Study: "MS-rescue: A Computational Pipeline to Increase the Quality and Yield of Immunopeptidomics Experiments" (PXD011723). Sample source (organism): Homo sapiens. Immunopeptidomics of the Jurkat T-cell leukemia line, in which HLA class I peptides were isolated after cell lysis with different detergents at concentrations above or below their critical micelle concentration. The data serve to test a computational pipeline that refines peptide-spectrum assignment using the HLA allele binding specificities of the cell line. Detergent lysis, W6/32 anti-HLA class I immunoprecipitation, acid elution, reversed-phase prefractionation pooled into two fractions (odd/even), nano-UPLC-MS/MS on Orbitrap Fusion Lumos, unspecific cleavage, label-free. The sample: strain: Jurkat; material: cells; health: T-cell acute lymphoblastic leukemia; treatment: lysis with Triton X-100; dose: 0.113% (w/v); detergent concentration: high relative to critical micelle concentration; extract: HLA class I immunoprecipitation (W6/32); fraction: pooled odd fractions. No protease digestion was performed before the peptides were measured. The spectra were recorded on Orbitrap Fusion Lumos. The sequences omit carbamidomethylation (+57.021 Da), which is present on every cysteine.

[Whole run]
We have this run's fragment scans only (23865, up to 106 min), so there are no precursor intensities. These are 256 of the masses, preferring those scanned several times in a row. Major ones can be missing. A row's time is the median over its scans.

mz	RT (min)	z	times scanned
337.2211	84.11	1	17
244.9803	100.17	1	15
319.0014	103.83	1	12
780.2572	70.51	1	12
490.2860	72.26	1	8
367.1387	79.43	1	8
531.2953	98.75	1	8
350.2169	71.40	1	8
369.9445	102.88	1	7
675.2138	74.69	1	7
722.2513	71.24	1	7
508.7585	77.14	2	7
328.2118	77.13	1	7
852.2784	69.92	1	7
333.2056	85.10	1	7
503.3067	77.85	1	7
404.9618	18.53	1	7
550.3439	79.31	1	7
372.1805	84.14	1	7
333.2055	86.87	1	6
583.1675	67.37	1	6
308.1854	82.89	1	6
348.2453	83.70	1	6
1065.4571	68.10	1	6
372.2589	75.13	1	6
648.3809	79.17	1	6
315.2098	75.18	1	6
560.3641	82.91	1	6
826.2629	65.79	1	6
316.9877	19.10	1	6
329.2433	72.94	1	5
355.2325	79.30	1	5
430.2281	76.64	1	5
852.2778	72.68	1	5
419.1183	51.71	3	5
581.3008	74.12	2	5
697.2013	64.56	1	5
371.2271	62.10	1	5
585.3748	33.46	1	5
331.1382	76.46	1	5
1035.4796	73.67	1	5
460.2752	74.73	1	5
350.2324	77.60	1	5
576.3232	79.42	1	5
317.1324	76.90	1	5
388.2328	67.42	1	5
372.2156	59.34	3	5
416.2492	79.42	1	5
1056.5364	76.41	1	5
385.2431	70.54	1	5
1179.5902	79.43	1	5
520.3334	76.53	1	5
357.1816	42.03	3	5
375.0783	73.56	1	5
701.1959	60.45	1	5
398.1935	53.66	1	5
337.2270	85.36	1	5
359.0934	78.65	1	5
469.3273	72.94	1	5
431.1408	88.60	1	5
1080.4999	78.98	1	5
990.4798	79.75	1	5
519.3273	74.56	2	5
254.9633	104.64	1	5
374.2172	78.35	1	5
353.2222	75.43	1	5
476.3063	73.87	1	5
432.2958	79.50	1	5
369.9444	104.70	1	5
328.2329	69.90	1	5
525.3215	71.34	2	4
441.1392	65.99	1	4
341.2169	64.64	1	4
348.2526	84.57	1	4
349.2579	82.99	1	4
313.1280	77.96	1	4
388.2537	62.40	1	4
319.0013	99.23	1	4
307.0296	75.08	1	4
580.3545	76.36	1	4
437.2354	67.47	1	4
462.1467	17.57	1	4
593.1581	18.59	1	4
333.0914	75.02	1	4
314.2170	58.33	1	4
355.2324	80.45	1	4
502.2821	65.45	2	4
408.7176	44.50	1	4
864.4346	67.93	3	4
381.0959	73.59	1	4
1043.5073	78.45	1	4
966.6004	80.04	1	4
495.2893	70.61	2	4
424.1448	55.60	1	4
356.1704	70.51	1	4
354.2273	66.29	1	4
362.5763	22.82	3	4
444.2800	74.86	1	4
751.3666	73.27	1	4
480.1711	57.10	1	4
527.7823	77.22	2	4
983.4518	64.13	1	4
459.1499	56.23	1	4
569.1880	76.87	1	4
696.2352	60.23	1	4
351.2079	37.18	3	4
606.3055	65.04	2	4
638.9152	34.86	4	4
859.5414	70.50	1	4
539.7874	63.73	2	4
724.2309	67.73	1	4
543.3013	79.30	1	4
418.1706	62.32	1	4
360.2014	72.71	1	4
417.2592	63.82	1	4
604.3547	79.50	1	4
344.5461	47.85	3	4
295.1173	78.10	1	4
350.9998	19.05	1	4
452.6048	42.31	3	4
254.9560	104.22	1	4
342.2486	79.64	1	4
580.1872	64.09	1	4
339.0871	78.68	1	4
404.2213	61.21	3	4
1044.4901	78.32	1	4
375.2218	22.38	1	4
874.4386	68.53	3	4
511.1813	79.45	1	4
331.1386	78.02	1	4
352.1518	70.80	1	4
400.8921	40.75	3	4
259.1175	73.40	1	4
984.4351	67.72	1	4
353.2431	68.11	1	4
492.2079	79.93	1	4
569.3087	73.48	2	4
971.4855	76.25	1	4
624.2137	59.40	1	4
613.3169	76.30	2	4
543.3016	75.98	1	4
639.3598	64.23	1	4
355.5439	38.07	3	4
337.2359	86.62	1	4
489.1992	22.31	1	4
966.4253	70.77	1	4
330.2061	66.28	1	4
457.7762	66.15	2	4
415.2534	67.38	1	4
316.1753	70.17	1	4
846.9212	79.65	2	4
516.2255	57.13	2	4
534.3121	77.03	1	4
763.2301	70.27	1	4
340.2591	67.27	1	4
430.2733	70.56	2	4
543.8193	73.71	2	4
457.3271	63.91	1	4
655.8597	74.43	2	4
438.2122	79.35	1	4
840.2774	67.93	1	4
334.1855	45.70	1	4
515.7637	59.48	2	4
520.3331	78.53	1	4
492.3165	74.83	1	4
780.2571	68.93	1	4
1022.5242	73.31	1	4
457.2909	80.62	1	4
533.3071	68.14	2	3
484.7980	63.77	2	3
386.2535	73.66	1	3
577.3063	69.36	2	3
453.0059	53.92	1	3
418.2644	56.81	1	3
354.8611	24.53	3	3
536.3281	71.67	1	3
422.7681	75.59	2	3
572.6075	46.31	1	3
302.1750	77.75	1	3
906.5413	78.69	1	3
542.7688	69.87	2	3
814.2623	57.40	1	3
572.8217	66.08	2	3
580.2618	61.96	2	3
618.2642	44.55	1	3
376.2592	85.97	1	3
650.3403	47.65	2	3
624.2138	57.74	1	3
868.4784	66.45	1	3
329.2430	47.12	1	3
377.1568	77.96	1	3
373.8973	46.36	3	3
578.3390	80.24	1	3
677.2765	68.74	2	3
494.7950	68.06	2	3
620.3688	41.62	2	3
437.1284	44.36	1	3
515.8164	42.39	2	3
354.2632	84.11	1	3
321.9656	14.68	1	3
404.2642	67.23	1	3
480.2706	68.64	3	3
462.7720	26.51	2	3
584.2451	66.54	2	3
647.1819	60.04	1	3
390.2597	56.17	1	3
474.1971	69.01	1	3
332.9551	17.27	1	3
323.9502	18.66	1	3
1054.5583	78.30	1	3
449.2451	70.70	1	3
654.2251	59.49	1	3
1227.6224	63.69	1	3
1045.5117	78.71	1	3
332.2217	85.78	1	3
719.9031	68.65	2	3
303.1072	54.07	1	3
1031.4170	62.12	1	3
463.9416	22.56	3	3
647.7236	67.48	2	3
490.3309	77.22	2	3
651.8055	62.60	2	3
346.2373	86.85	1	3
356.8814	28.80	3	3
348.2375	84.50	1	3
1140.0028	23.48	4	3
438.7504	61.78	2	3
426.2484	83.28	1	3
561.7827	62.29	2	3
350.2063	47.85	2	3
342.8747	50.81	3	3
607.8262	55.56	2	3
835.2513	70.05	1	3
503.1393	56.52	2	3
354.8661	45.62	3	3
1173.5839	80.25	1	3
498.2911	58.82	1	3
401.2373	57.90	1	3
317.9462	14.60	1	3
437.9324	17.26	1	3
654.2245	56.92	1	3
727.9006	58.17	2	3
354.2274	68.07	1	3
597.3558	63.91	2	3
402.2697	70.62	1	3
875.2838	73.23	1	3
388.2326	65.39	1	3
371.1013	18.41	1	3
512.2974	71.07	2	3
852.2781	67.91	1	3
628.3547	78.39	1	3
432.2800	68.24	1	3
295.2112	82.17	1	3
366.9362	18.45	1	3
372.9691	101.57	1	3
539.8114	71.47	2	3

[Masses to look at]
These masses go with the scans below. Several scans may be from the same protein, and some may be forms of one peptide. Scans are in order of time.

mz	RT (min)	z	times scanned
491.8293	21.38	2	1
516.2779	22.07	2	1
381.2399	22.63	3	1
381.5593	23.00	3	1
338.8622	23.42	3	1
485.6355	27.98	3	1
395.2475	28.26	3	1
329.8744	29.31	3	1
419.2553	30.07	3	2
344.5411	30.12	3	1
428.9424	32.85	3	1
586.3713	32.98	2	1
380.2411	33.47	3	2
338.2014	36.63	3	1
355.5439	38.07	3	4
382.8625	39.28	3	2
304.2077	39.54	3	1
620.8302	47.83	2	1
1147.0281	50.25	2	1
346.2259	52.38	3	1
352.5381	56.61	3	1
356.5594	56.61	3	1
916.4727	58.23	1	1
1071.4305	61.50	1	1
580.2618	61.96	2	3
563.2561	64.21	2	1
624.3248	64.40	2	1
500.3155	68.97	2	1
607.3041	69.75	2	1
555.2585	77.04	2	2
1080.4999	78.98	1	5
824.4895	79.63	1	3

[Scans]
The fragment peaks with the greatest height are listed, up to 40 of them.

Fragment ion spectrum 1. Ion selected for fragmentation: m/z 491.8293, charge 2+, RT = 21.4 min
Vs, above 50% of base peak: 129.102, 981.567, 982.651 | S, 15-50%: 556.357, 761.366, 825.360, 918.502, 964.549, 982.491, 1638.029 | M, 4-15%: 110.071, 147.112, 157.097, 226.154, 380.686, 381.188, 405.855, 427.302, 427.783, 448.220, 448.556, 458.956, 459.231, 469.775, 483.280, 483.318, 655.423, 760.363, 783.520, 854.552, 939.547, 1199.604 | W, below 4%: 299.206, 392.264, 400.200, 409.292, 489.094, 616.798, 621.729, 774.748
Call: KAKVPGRVK (90%)
Labelled peaks:
* 129.102 = y1-H2O
* 147.112 = y1
* 392.264 = y7 2+
* 409.292 = b4-H2O
* 427.302 = b4
* 427.783 = y8 2+
* 483.318 = precursor-NH3 2+
* 556.357 = y5
* 655.423 = y6
* 783.520 = y7
* 854.552 = y8
* 982.651 = precursor

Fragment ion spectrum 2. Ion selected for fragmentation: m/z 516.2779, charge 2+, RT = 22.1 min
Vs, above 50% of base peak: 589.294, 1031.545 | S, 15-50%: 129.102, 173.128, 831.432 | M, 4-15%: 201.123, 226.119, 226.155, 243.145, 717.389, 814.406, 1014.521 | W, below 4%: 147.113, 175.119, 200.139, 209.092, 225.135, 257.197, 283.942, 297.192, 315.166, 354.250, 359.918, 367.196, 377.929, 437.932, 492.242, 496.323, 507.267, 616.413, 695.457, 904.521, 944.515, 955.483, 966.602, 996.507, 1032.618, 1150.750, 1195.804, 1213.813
Call: SINKPTSER (99%)
Labelled peaks:
* 173.128 = a2
* 175.119 = y1
* 201.123 = b2
* 226.155 = internal-KP
* 243.145 = internal-NK
* 315.166 = b3
* 492.242 = y4
* 507.267 = precursor-H2O 2+
* 589.294 = y5
* 717.389 = y6
* 814.406 = y7-NH3
* 831.432 = y7
* 944.515 = y8
* 1031.545 = precursor

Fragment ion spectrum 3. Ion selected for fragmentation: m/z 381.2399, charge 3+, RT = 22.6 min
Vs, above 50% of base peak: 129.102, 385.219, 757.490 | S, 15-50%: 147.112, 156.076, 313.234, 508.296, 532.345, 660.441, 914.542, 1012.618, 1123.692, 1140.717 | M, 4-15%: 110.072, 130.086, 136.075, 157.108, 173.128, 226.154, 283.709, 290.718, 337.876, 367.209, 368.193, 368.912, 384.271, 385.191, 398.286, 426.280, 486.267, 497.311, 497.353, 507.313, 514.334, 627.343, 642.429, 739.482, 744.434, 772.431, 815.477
Call: RLDPKGKSLK (90%)
Labelled peaks:
* 129.102 = y1-H2O
* 130.086 = y1-NH3
* 147.112 = y1
* 226.154 = internal-PK
* 367.209 = b3-H2O
* 368.193 = b3-NH3
* 385.219 = b3
* 514.334 = y5-H2O
* 532.345 = y5
* 642.429 = y6-H2O
* 660.441 = y6
* 739.482 = y7-H2O
* 757.490 = y7

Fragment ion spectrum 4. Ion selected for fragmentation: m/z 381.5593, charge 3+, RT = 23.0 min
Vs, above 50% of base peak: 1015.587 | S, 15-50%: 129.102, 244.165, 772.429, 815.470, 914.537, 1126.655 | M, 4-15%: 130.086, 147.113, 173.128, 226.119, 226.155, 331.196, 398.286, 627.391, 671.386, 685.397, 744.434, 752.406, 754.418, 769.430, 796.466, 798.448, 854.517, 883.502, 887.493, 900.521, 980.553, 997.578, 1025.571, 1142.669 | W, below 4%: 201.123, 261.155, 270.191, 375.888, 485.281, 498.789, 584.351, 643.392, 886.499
Call: RLKEGANINK (90%)
Labelled peaks:
* 129.102 = y1-H2O
* 130.086 = y1-NH3
* 147.113 = y1
* 261.155 = y2
* 270.191 = b2
* 398.286 = b3
* 584.351 = b5
* 752.406 = b7-NH3
* 769.430 = b7
* 1142.669 = precursor

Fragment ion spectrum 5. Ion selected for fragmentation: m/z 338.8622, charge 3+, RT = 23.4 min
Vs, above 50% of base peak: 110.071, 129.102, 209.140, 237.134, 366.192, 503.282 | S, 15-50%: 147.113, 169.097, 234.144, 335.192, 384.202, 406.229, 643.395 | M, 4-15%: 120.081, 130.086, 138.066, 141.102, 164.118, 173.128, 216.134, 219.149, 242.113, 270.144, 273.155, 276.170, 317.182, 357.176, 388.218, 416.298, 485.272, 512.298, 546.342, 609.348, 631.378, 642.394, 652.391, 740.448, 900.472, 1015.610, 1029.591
Call: HVFKPATSK (99%)
Labelled peaks:
* 110.071 = H immonium
* 120.081 = F immonium
* 129.102 = y1-H2O
* 130.086 = y1-NH3
* 141.102 = internal-PA-CO
* 147.113 = y1
* 169.097 = internal-PA
* 209.140 = a2
* 216.134 = y2-H2O
* 234.144 = y2
* 237.134 = b2
* 270.144 = internal-PAT
* 276.170 = internal-FK
* 317.182 = y3-H2O
* 335.192 = y3
* 357.176 = internal-PATS
* 366.192 = b3-H2O
* 384.202 = b3
* 388.218 = y4-H2O
* 406.229 = y4
* 485.272 = y5-H2O
* 503.282 = y5
* 512.298 = b4
* 609.348 = b5
* 631.378 = y6

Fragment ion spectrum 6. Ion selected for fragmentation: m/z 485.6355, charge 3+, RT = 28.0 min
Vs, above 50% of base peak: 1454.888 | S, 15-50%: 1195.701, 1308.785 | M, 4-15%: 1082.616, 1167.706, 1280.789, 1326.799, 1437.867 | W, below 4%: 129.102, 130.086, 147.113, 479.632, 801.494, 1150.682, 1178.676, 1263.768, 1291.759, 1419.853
Call: RLKGAQTGRNLLK (90%)
Labelled peaks:
* 129.102 = y1-H2O
* 130.086 = y1-NH3
* 147.113 = y1
* 479.632 = precursor-H2O 3+
* 801.494 = y7
* 1082.616 = b10
* 1167.706 = y11-H2O
* 1178.676 = b11-NH3
* 1195.701 = b11
* 1280.789 = y12-H2O
* 1291.759 = b12-NH3
* 1308.785 = b12
* 1454.888 = precursor

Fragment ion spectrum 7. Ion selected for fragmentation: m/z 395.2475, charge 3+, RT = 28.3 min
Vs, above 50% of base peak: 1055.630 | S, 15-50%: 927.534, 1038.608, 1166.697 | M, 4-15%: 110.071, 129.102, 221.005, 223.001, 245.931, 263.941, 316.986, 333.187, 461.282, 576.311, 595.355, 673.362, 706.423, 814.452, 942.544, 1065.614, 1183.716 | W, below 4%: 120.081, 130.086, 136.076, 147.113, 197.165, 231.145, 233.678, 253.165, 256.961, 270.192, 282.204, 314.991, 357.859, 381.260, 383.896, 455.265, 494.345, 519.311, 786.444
Call: KLRLPDASRK (99%)
Labelled peaks:
* 129.102 = y1-H2O
* 130.086 = y1-NH3
* 147.113 = y1
* 231.145 = y4 2+
* 270.192 = internal-LR
* 381.260 = b3-NH3
* 461.282 = y4
* 494.345 = b4-NH3
* 519.311 = b9 2+
* 576.311 = y5
* 673.362 = y6
* 706.423 = b6-NH3
* 786.444 = y7
* 942.544 = y8
* 1038.608 = y9-NH3
* 1055.630 = y9

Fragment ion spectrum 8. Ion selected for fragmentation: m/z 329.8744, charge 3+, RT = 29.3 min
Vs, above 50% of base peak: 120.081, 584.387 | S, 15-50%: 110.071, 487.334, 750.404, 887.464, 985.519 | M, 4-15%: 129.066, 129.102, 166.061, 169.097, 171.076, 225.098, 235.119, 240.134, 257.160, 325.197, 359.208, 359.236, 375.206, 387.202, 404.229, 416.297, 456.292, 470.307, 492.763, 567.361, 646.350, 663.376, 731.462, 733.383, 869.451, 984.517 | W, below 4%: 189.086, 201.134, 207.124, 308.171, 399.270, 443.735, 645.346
Call: KGAFPARLK (99%)
Labelled peaks:
* 120.081 = b3-H2O 2+
* 129.066 = internal-GA
* 129.102 = y1-H2O
* 169.097 = b2-NH3
* 240.134 = b3-NH3
* 257.160 = b3
* 325.197 = internal-PAR
* 387.202 = b4-NH3
* 399.270 = y3-NH3
* 404.229 = b4
* 416.297 = y3
* 470.307 = y4-NH3
* 487.334 = y4
* 567.361 = y5-NH3
* 584.387 = y5
* 731.462 = y6

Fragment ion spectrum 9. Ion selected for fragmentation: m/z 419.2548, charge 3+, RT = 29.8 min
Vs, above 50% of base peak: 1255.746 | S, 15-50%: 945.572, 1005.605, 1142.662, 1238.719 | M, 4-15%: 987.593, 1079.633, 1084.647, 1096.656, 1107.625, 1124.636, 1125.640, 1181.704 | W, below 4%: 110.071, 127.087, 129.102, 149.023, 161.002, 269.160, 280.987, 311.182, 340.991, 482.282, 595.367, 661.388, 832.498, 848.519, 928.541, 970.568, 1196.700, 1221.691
Call: GPRPPRLGRHL (99%)
Labelled peaks:
* 110.071 = H immonium
* 127.087 = a2
* 269.160 = y2
* 311.182 = b3
* 482.282 = y4
* 595.367 = y5
* 661.388 = b6
* 848.519 = y7
* 928.541 = y8-NH3
* 945.572 = y8
* 970.568 = b9-NH3
* 987.593 = b9
* 1084.647 = y9-NH3
* 1107.625 = b10-NH3
* 1181.704 = y10-NH3
* 1255.746 = precursor

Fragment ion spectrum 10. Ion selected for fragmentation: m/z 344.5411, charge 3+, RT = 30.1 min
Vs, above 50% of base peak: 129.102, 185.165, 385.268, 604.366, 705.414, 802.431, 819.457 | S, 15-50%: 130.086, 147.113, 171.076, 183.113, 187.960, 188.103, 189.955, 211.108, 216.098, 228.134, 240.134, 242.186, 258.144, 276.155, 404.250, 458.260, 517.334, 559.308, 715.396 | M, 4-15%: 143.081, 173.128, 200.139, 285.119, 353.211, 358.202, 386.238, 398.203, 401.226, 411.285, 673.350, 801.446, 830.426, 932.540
Call: VLNTSLKEK (99%)
Labelled peaks:
* 129.102 = y1-H2O
* 130.086 = y1-NH3
* 147.113 = y1
* 185.165 = a2
* 188.103 = internal-NT-CO
* 200.139 = internal-LN-CO
* 216.098 = internal-NT
* 228.134 = internal-LN
* 242.186 = internal-LK
* 258.144 = y2-H2O
* 276.155 = y2
* 353.211 = y6 2+
* 386.238 = y3-H2O
* 401.226 = y7-H2O 2+
* 404.250 = y3
* 458.260 = y8-NH3 2+
* 517.334 = y4
* 604.366 = y5
* 705.414 = y6
* 801.446 = y7-H2O
* 802.431 = y7-NH3
* 819.457 = y7
* 932.540 = y8

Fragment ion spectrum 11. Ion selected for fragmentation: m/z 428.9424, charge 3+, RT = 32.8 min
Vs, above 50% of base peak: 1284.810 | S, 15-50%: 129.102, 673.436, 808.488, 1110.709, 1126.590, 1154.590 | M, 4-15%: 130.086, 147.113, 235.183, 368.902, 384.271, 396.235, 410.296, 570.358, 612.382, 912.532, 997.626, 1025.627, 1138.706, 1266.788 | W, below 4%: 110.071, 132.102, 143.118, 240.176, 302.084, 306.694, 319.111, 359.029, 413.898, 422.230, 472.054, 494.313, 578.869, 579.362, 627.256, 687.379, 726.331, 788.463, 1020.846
Call: RVKLDGSRLIK (99%)
Labelled peaks:
* 129.102 = y1-H2O
* 130.086 = y1-NH3
* 147.113 = y1
* 240.176 = b4-H2O 2+
* 306.694 = b5 2+
* 384.271 = b3
* 612.382 = b5
* 673.436 = y6
* 788.463 = y7
* 912.532 = b8
* 997.626 = a9
* 1025.627 = b9
* 1110.709 = y10-H2O
* 1138.706 = b10
* 1284.810 = precursor

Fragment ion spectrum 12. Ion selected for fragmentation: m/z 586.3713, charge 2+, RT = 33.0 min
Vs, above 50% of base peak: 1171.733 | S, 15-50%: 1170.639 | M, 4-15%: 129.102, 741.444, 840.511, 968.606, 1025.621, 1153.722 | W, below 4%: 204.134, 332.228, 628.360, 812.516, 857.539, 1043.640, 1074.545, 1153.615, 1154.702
Call: RVMQIIVKGK (99%)
Labelled peaks:
* 129.102 = y1-H2O
* 204.134 = y2
* 332.228 = y3
* 628.360 = b5
* 741.444 = b6
* 812.516 = a7
* 840.511 = b7
* 968.606 = b8
* 1025.621 = b9
* 1171.733 = precursor

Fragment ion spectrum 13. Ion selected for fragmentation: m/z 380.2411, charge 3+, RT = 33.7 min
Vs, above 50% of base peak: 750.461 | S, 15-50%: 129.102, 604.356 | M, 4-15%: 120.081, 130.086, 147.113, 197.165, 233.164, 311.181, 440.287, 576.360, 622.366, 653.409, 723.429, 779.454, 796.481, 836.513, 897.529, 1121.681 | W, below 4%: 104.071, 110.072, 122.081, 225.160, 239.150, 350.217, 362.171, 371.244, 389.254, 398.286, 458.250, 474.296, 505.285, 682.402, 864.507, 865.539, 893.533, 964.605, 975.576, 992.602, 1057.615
Call: KLFPGRPPVK (99%)
Labelled peaks:
* 120.081 = F immonium
* 129.102 = y1-H2O
* 130.086 = y1-NH3
* 147.113 = y1
* 225.160 = b2-NH3
* 311.181 = internal-PGR
* 350.217 = b6 2+
* 371.244 = b3-H2O
* 389.254 = b3
* 440.287 = y4
* 458.250 = internal-FPGR
* 505.285 = internal-PGRPP
* 604.356 = internal-PGRPPV
* 653.409 = y6
* 682.402 = b6-NH3
* 750.461 = y7
* 779.454 = b7-NH3
* 796.481 = b7
* 865.539 = a8
* 893.533 = b8
* 897.529 = y8
* 964.605 = a9
* 975.576 = b9-NH3
* 992.602 = b9

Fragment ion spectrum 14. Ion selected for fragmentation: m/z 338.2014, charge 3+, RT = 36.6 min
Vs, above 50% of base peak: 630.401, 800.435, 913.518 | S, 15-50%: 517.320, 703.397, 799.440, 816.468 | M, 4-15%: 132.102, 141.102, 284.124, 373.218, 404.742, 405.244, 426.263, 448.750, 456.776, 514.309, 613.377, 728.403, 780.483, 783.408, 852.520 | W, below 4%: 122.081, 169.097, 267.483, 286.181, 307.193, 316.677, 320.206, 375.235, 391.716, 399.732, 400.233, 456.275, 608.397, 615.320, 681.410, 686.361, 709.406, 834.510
Call: VPADVRSRL (99%)
Labelled peaks:
* 132.102 = y1
* 141.102 = internal-PA-CO
* 169.097 = internal-PA
* 284.124 = internal-PAD
* 307.193 = y5-NH3 2+
* 373.218 = y6 2+
* 375.235 = y3
* 399.732 = y7-H2O 2+
* 448.750 = y8-NH3 2+
* 514.309 = y4-NH3
* 613.377 = y5-NH3
* 630.401 = y5
* 728.403 = y6-NH3
* 799.440 = y7-NH3
* 816.468 = y7
* 913.518 = y8

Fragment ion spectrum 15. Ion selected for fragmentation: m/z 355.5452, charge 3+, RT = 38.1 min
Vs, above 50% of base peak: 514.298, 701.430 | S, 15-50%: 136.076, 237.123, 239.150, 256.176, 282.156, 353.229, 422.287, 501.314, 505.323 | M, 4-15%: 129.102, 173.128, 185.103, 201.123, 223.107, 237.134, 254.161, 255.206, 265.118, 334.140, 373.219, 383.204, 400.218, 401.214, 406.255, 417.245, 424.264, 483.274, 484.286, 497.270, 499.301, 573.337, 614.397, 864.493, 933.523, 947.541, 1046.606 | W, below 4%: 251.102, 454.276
Call: VRPPTPREL (99%)
Labelled peaks:
* 239.150 = b2-NH3
* 256.176 = b2
* 353.229 = b3
* 383.204 = internal-PRE
* 400.218 = y3-NH3
* 417.245 = y3
* 483.274 = y8 2+
* 497.270 = y4-NH3
* 514.298 = y4
* 933.523 = b8
* 947.541 = y8-H2O
Probably co-isolated: VTYSLPRTK (3+), giving b2 201.123, y4 501.314, y5 614.397, y6 701.430, y7 864.493

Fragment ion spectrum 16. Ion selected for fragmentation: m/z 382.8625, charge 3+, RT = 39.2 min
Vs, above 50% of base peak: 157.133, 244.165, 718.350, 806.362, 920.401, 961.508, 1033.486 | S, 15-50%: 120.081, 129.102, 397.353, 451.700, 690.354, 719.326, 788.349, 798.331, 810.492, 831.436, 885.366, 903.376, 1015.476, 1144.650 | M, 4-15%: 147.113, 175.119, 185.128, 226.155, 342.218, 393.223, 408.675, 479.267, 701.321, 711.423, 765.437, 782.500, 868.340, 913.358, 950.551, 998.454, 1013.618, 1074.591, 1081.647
Call: unidentified

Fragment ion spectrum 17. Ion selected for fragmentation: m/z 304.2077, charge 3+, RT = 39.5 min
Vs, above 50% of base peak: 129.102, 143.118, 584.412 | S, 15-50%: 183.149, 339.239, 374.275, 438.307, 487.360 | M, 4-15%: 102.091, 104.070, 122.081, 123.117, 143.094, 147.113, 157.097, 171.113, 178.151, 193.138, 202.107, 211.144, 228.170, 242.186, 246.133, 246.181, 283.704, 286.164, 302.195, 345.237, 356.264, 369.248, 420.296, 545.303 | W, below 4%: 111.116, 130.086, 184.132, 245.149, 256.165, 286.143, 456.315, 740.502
Call: AVGVPIKVK (99%)
Labelled peaks:
* 129.102 = y1-H2O
* 130.086 = y1-NH3
* 143.118 = a2
* 147.113 = y1
* 157.097 = internal-VG
* 171.113 = b2
* 183.149 = internal-PI-CO
* 211.144 = internal-PI
* 228.170 = y2-H2O
* 242.186 = internal-IK
* 246.181 = y2
* 256.165 = internal-VGV
* 339.239 = internal-PIK
* 356.264 = y3-H2O
* 374.275 = y3
* 438.307 = internal-VPIK
* 487.360 = y4
* 584.412 = y5
* 740.502 = y7

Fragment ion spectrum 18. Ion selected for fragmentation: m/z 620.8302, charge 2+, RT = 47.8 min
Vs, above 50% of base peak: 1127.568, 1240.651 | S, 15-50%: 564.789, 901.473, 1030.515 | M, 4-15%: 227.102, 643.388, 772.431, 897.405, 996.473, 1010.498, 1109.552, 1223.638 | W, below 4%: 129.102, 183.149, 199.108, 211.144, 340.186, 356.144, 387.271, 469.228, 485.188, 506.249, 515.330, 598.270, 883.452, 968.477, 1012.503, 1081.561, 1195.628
Call: LPEEEQQRVL (99%)
Labelled peaks:
* 183.149 = a2
* 199.108 = internal-PE-CO
* 211.144 = b2
* 227.102 = internal-PE
* 340.186 = b3
* 356.144 = internal-PEE
* 387.271 = y3
* 469.228 = b4
* 485.188 = internal-PEEE
* 515.330 = y4
* 598.270 = b5
* 643.388 = y5
* 772.431 = y6
* 901.473 = y7
* 1010.498 = b8
* 1012.503 = y8-H2O
* 1030.515 = y8
* 1081.561 = a9
* 1109.552 = b9
* 1127.568 = y9
* 1240.651 = precursor

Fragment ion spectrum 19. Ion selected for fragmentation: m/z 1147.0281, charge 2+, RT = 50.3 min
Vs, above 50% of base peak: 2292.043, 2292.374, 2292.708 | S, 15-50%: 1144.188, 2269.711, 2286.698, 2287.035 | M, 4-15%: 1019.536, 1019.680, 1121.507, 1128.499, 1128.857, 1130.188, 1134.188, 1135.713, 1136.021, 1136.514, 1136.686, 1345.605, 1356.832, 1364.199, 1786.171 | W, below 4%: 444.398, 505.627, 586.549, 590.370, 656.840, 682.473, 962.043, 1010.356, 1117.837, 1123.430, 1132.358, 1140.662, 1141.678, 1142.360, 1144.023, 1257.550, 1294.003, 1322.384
Call: unassigned

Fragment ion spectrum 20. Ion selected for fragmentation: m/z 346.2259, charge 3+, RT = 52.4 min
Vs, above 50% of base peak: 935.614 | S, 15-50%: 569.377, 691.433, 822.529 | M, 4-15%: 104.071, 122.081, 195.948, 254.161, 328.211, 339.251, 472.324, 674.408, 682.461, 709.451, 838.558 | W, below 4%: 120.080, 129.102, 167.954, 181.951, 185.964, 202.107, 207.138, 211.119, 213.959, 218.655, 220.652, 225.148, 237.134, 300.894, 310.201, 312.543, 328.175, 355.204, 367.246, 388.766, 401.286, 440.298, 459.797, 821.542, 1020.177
Call: TPRLPARLI (99%)
Labelled peaks:
* 254.161 = internal-PR
* 312.543 = y8 3+
* 367.246 = internal-PRL
* 401.286 = y3
* 459.797 = y8-NH3 2+
* 472.324 = y4
* 569.377 = y5
* 682.461 = y6
* 691.433 = internal-PRLPAR
* 821.542 = y7-NH3
* 838.558 = y7
* 935.614 = y8

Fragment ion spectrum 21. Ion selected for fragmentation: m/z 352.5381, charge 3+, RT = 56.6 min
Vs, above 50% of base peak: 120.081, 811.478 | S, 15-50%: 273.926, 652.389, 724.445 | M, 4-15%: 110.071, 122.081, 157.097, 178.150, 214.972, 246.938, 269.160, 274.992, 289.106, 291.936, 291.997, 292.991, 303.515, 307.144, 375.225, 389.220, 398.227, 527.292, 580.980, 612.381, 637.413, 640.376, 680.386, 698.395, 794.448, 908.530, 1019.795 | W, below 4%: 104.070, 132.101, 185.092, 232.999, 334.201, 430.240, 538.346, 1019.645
Call: FPSSVRIHL (99%)
Labelled peaks:
* 110.071 = H immonium
* 120.081 = F immonium
* 132.101 = y1
* 157.097 = internal-PS-CO
* 185.092 = internal-PS
* 269.160 = y2
* 303.515 = y8 3+
* 430.240 = internal-SSVR
* 527.292 = internal-PSSVR
* 538.346 = y4
* 637.413 = y5
* 640.376 = internal-PSSVRI
* 724.445 = y6
* 794.448 = y7-NH3
* 811.478 = y7
* 908.530 = y8

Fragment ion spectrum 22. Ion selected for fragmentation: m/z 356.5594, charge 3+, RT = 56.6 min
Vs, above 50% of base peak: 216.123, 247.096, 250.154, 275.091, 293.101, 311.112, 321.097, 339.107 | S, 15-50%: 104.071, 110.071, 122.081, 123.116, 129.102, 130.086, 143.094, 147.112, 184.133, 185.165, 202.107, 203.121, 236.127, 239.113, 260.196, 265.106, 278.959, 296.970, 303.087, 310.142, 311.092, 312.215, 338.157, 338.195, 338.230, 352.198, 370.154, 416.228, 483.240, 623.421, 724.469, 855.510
Call: LVMTHLILK (99%)
Labelled peaks:
* 110.071 = H immonium
* 129.102 = y1-H2O
* 130.086 = y1-NH3
* 147.112 = y1
* 185.165 = a2
* 260.196 = y2
* 312.215 = y5 2+
* 623.421 = y5
* 724.469 = y6
* 855.510 = y7

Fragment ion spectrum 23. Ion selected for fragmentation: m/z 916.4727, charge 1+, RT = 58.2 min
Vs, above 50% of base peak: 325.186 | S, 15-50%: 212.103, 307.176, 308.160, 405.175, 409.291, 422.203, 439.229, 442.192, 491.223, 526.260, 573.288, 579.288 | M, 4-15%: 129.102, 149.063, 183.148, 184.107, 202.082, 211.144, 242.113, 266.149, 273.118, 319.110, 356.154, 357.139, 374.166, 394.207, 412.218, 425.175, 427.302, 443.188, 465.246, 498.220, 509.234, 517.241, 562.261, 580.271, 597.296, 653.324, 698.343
Call: NPINSATSI (99%)
Labelled peaks:
* 184.107 = a2
* 212.103 = b2
* 273.118 = internal-NSA
* 325.186 = b3
* 374.166 = internal-NSAT
* 412.218 = internal-PINS
* 422.203 = b4-NH3
* 439.229 = b4
* 509.234 = b5-NH3
* 526.260 = b5
* 579.288 = b6-H2O
* 580.271 = b6-NH3
* 597.296 = b6
* 698.343 = b7

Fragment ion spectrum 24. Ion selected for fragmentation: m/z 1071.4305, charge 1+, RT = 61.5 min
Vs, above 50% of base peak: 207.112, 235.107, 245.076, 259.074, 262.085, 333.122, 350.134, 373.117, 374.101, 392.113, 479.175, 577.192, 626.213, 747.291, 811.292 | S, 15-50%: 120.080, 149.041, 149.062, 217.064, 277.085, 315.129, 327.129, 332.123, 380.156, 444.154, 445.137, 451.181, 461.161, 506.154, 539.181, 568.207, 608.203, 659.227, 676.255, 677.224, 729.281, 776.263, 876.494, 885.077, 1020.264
Call: SFDEM(+15.99)NAEL (99%)
Labelled peaks:
* 120.080 = F immonium
* 207.112 = a2
* 235.107 = b2
* 315.129 = internal-NAE
* 333.122 = internal-M(+15.99)NA
* 350.134 = b3
* 374.101 = internal-DEM(+15.99)-H2O
* 392.113 = internal-DEM(+15.99)
* 451.181 = a4
* 461.161 = b4-H2O
* 479.175 = b4
* 506.154 = internal-DEM(+15.99)N
* 539.181 = internal-FDEM(+15.99)
* 608.203 = b5-H2O
* 626.213 = b5
* 676.255 = b6-CH4SO
* 747.291 = b7-CH4SO
* 811.292 = b7

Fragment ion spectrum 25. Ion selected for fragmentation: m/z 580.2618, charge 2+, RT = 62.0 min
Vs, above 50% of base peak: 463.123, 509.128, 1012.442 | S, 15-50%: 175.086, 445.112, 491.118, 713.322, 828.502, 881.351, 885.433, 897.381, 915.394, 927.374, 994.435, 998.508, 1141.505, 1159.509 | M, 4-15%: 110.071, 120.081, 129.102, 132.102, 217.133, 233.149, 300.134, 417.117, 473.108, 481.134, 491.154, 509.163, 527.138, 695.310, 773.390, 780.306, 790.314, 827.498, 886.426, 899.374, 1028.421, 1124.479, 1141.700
Call: YPWGDGNHTL (90%)
Labelled peaks:
* 110.071 = H immonium
* 132.102 = y1
* 233.149 = y2
* 695.310 = y7-H2O
* 713.322 = y7
* 790.314 = b7
* 899.374 = a8
* 927.374 = b8
* 1028.421 = b9
* 1159.509 = precursor

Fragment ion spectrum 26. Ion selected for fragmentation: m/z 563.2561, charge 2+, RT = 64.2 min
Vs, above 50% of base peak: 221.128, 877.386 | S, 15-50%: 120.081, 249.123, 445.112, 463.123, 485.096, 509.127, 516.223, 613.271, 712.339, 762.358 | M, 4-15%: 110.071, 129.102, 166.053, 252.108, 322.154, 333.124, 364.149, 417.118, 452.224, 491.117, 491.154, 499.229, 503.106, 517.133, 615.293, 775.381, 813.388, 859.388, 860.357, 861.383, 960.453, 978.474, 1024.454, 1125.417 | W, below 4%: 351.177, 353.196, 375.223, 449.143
Call: TFDFVHNVM(+15.99) (99%)
Labelled peaks:
* 110.071 = H immonium
* 120.081 = F immonium
* 166.053 = y1
* 221.128 = a2
* 249.123 = b2
* 252.108 = internal-HN
* 351.177 = internal-VHN
* 364.149 = b3
* 452.224 = y4-CH4SO
* 499.229 = internal-DFVH
* 516.223 = y4
* 615.293 = y5
* 762.358 = y6
* 813.388 = y7-CH4SO
* 860.357 = y7-NH3
* 861.383 = b7
* 877.386 = y7
* 960.453 = b8
* 1024.454 = y8

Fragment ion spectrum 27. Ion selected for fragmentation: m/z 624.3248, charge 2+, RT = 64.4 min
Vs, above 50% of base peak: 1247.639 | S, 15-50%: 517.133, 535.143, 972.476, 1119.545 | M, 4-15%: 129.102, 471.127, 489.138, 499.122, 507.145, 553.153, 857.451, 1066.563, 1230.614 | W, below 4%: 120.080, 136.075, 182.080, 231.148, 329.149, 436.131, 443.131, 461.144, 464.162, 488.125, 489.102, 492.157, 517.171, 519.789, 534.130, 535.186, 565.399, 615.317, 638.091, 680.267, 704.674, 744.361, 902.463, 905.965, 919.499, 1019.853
Call: KFDLSRATFY (99%)
Labelled peaks:
* 120.080 = F immonium
* 136.075 = Y immonium
* 182.080 = y1
* 329.149 = y2
* 615.317 = precursor-H2O 2+
* 744.361 = y6
* 857.451 = y7
* 902.463 = b8-NH3
* 919.499 = b8
* 972.476 = y8
* 1066.563 = b9
* 1119.545 = y9
* 1247.639 = precursor

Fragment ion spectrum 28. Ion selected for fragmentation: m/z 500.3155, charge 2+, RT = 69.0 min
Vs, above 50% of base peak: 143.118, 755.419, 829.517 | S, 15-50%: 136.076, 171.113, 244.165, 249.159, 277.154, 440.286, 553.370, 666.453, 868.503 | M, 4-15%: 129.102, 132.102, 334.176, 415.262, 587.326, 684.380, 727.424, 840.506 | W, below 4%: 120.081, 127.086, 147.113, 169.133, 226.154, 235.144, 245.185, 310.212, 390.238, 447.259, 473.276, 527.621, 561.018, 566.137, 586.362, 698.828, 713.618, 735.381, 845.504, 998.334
Call: AVYLLPVPK (99%)
Labelled peaks:
* 129.102 = y1-H2O
* 136.076 = Y immonium
* 143.118 = a2
* 147.113 = y1
* 171.113 = b2
* 226.154 = y2-H2O
* 244.165 = y2
* 249.159 = internal-YL-CO
* 277.154 = internal-YL
* 310.212 = internal-LPV
* 334.176 = b3
* 390.238 = internal-YLL
* 415.262 = y7 2+
* 440.286 = y4
* 447.259 = b4
* 553.370 = y5
* 666.453 = y6
* 829.517 = y7

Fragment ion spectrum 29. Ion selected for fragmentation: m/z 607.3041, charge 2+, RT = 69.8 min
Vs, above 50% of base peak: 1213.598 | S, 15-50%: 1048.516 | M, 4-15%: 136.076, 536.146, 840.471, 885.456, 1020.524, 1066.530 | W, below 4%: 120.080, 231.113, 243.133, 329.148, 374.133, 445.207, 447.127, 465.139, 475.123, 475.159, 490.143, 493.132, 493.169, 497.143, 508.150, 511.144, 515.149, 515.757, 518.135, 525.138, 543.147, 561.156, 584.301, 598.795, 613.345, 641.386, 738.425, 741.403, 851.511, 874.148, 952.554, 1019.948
Call: (-17.03)-QFDVQRKYF (99%)
Labelled peaks:
* 120.080 = F immonium
* 136.076 = Y immonium
* 231.113 = a2
* 329.148 = y2
* 374.133 = b3
* 515.757 = b8-H2O 2+
* 598.795 = precursor-NH3 2+
* 613.345 = y4
* 741.403 = y5
* 840.471 = y6
* 885.456 = b7
* 1020.524 = a8
* 1048.516 = b8
* 1213.598 = precursor

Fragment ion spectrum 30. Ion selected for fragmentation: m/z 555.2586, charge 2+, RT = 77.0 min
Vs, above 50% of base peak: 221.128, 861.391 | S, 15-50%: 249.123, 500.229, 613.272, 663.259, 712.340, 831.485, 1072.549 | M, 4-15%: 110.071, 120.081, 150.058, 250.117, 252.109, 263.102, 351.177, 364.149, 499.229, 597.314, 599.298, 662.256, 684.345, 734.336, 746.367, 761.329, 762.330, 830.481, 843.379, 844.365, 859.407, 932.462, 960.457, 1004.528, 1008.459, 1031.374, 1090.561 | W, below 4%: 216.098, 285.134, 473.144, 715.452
Against scan 26, the neutral mass is about 15.99 Da lighter. Shared peaks include that scan's b2, b3, b7 and b8. Shifted by that mass: scan 26's y1 to 150.058, y4 to 500.229, y5 to 599.298, y6 to 746.367, y8 to 1008.459.
Call: TFDFVHNVM (99%)
Labelled peaks:
* 110.071 = H immonium
* 120.081 = F immonium
* 150.058 = y1
* 221.128 = a2
* 249.123 = b2
* 252.109 = internal-HN
* 263.102 = internal-FD
* 351.177 = internal-VHN
* 364.149 = b3
* 499.229 = internal-DFVH
* 500.229 = y4
* 599.298 = y5
* 746.367 = y6
* 843.379 = b7-H2O
* 844.365 = b7-NH3
* 861.391 = b7
* 932.462 = a8
* 960.457 = b8
* 1008.459 = y8

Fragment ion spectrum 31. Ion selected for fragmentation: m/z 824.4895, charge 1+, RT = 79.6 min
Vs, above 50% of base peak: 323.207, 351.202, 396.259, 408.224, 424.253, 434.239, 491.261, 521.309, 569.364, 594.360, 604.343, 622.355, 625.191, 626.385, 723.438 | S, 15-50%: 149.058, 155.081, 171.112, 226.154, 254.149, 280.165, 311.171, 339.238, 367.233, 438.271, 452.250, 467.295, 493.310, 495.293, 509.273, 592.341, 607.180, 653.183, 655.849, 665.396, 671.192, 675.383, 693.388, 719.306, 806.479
Call: TPGPVGLAL (99%)
Labelled peaks:
* 171.112 = a2
* 254.149 = internal-GPV
* 311.171 = internal-GPVG
* 351.202 = internal-PGPV
* 367.233 = internal-PVGL
* 408.224 = internal-PGPVG
* 424.253 = a5
* 434.239 = b5-H2O
* 438.271 = internal-PVGLA
* 452.250 = b5
* 491.261 = b6-H2O
* 509.273 = b6
* 521.309 = internal-PGPVGL
* 569.364 = y6
* 594.360 = a7
* 604.343 = b7-H2O
* 622.355 = b7
* 626.385 = y7
* 665.396 = a8
* 675.383 = b8-H2O
* 693.388 = b8
* 723.438 = y8
* 806.479 = precursor-H2O

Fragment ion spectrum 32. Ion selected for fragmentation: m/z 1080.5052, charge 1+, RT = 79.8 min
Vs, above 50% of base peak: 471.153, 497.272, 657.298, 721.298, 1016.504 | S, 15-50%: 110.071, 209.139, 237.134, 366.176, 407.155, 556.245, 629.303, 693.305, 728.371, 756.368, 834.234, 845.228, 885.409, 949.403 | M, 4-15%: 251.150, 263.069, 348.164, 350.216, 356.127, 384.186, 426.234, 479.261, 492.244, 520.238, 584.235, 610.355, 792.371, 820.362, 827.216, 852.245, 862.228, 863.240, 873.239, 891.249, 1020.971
Call: (-17.03)-QPM(+15.99)DIHVEL (99%)
Labelled peaks:
* 110.071 = H immonium
* 350.216 = internal-IHV
* 356.127 = b3
* 366.176 = internal-DIH
* 407.155 = b4-CH4SO
* 471.153 = b4
* 479.261 = y4-H2O
* 497.272 = y4
* 520.238 = b5-CH4SO
* 556.245 = a5
* 584.235 = b5
* 610.355 = y5
* 657.298 = b6-CH4SO
* 693.305 = a6
* 721.298 = b6
* 756.368 = b7-CH4SO
* 792.371 = a7
* 820.362 = b7
* 885.409 = b8-CH4SO
* 949.403 = b8
* 1016.504 = precursor-CH4SO

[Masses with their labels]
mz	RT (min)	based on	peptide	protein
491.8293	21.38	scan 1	KAKVPGRVK	MAP1A
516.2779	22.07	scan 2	SINKPTSER	NDC80
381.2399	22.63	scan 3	RLDPKGKSLK	TECR
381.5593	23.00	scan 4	RLKEGANINK	KIF1B (or a close relative)
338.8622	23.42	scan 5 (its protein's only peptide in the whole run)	HVFKPATSK	CMTR2 (rests on one peptide)
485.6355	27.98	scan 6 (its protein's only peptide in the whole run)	RLKGAQTGRNLLK	ATP6V1D (rests on one peptide)
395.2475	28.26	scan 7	KLRLPDASRK	MAP1A
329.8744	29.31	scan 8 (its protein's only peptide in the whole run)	KGAFPARLK	PTPN9 (rests on one peptide)
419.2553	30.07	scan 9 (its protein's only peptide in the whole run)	GPRPPRLGRHL	ZNF580 (rests on one peptide)
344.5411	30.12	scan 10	VLNTSLKEK	IFI16
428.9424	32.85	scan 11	RVKLDGSRLIK	RPS7
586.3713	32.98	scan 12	RVMQIIVKGK	PRKCQ
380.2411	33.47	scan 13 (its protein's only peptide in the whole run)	KLFPGRPPVK	QSOX2 (rests on one peptide)
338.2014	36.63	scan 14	VPADVRSRL	HES4
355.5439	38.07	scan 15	VRPPTPREL	KIF18B
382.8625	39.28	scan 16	unlabelled	-
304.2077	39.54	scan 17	AVGVPIKVK	VPS13C
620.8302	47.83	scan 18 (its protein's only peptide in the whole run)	LPEEEQQRVL	UBTF (rests on one peptide)
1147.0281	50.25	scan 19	unlabelled	-
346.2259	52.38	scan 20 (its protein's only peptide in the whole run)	TPRLPARLI	TRAM2 (rests on one peptide)
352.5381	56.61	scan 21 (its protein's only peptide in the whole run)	FPSSVRIHL	RFC5 (rests on one peptide)
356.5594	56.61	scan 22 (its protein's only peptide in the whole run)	LVMTHLILK	NCAPD2 (rests on one peptide)
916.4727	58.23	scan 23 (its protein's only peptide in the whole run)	NPINSATSI	RWDD4 (rests on one peptide)
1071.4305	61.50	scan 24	SFDEM(+15.99)NAEL	NDC80
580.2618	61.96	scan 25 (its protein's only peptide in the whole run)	YPWGDGNHTL	COX6A2 (rests on one peptide)
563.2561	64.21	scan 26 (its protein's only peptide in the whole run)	TFDFVHNVM(+15.99)	MTERF3 (rests on one peptide)
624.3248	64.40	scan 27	KFDLSRATFY	PRKCQ
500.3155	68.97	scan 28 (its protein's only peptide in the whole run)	AVYLLPVPK	HELZ (rests on one peptide)
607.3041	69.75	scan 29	(-17.03)-QFDVQRKYF	NRDC
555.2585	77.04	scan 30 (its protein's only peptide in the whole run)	TFDFVHNVM	MTERF3 (rests on one peptide)
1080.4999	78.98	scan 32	(-17.03)-QPM(+15.99)DIHVEL	VPS13C
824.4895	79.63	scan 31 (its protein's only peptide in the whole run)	TPGPVGLAL	ZNF598 (rests on one peptide)

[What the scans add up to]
- Scans 1 and 7: 2 peptides of Microtubule-associated protein 1A (MAP1A, P78559). These scans cover residues 142-151 and 477-485 of its 2803 residues.
- Scans 2 and 24: 2 peptides of Kinetochore protein NDC80 homolog (NDC80, O14777). These scans cover residues 44-52 and 242-250 of its 642 residues.
- Scans 12 and 27: 2 peptides of Protein kinase C theta type (PRKCQ, Q04759). These scans cover residues 68-77 and 475-484 of its 706 residues.
- Scans 17 and 32: 2 peptides of Intermembrane lipid transfer protein VPS13C (VPS13C, Q709C8). These scans cover residues 782-790 and 2429-2437 of its 3753 residues.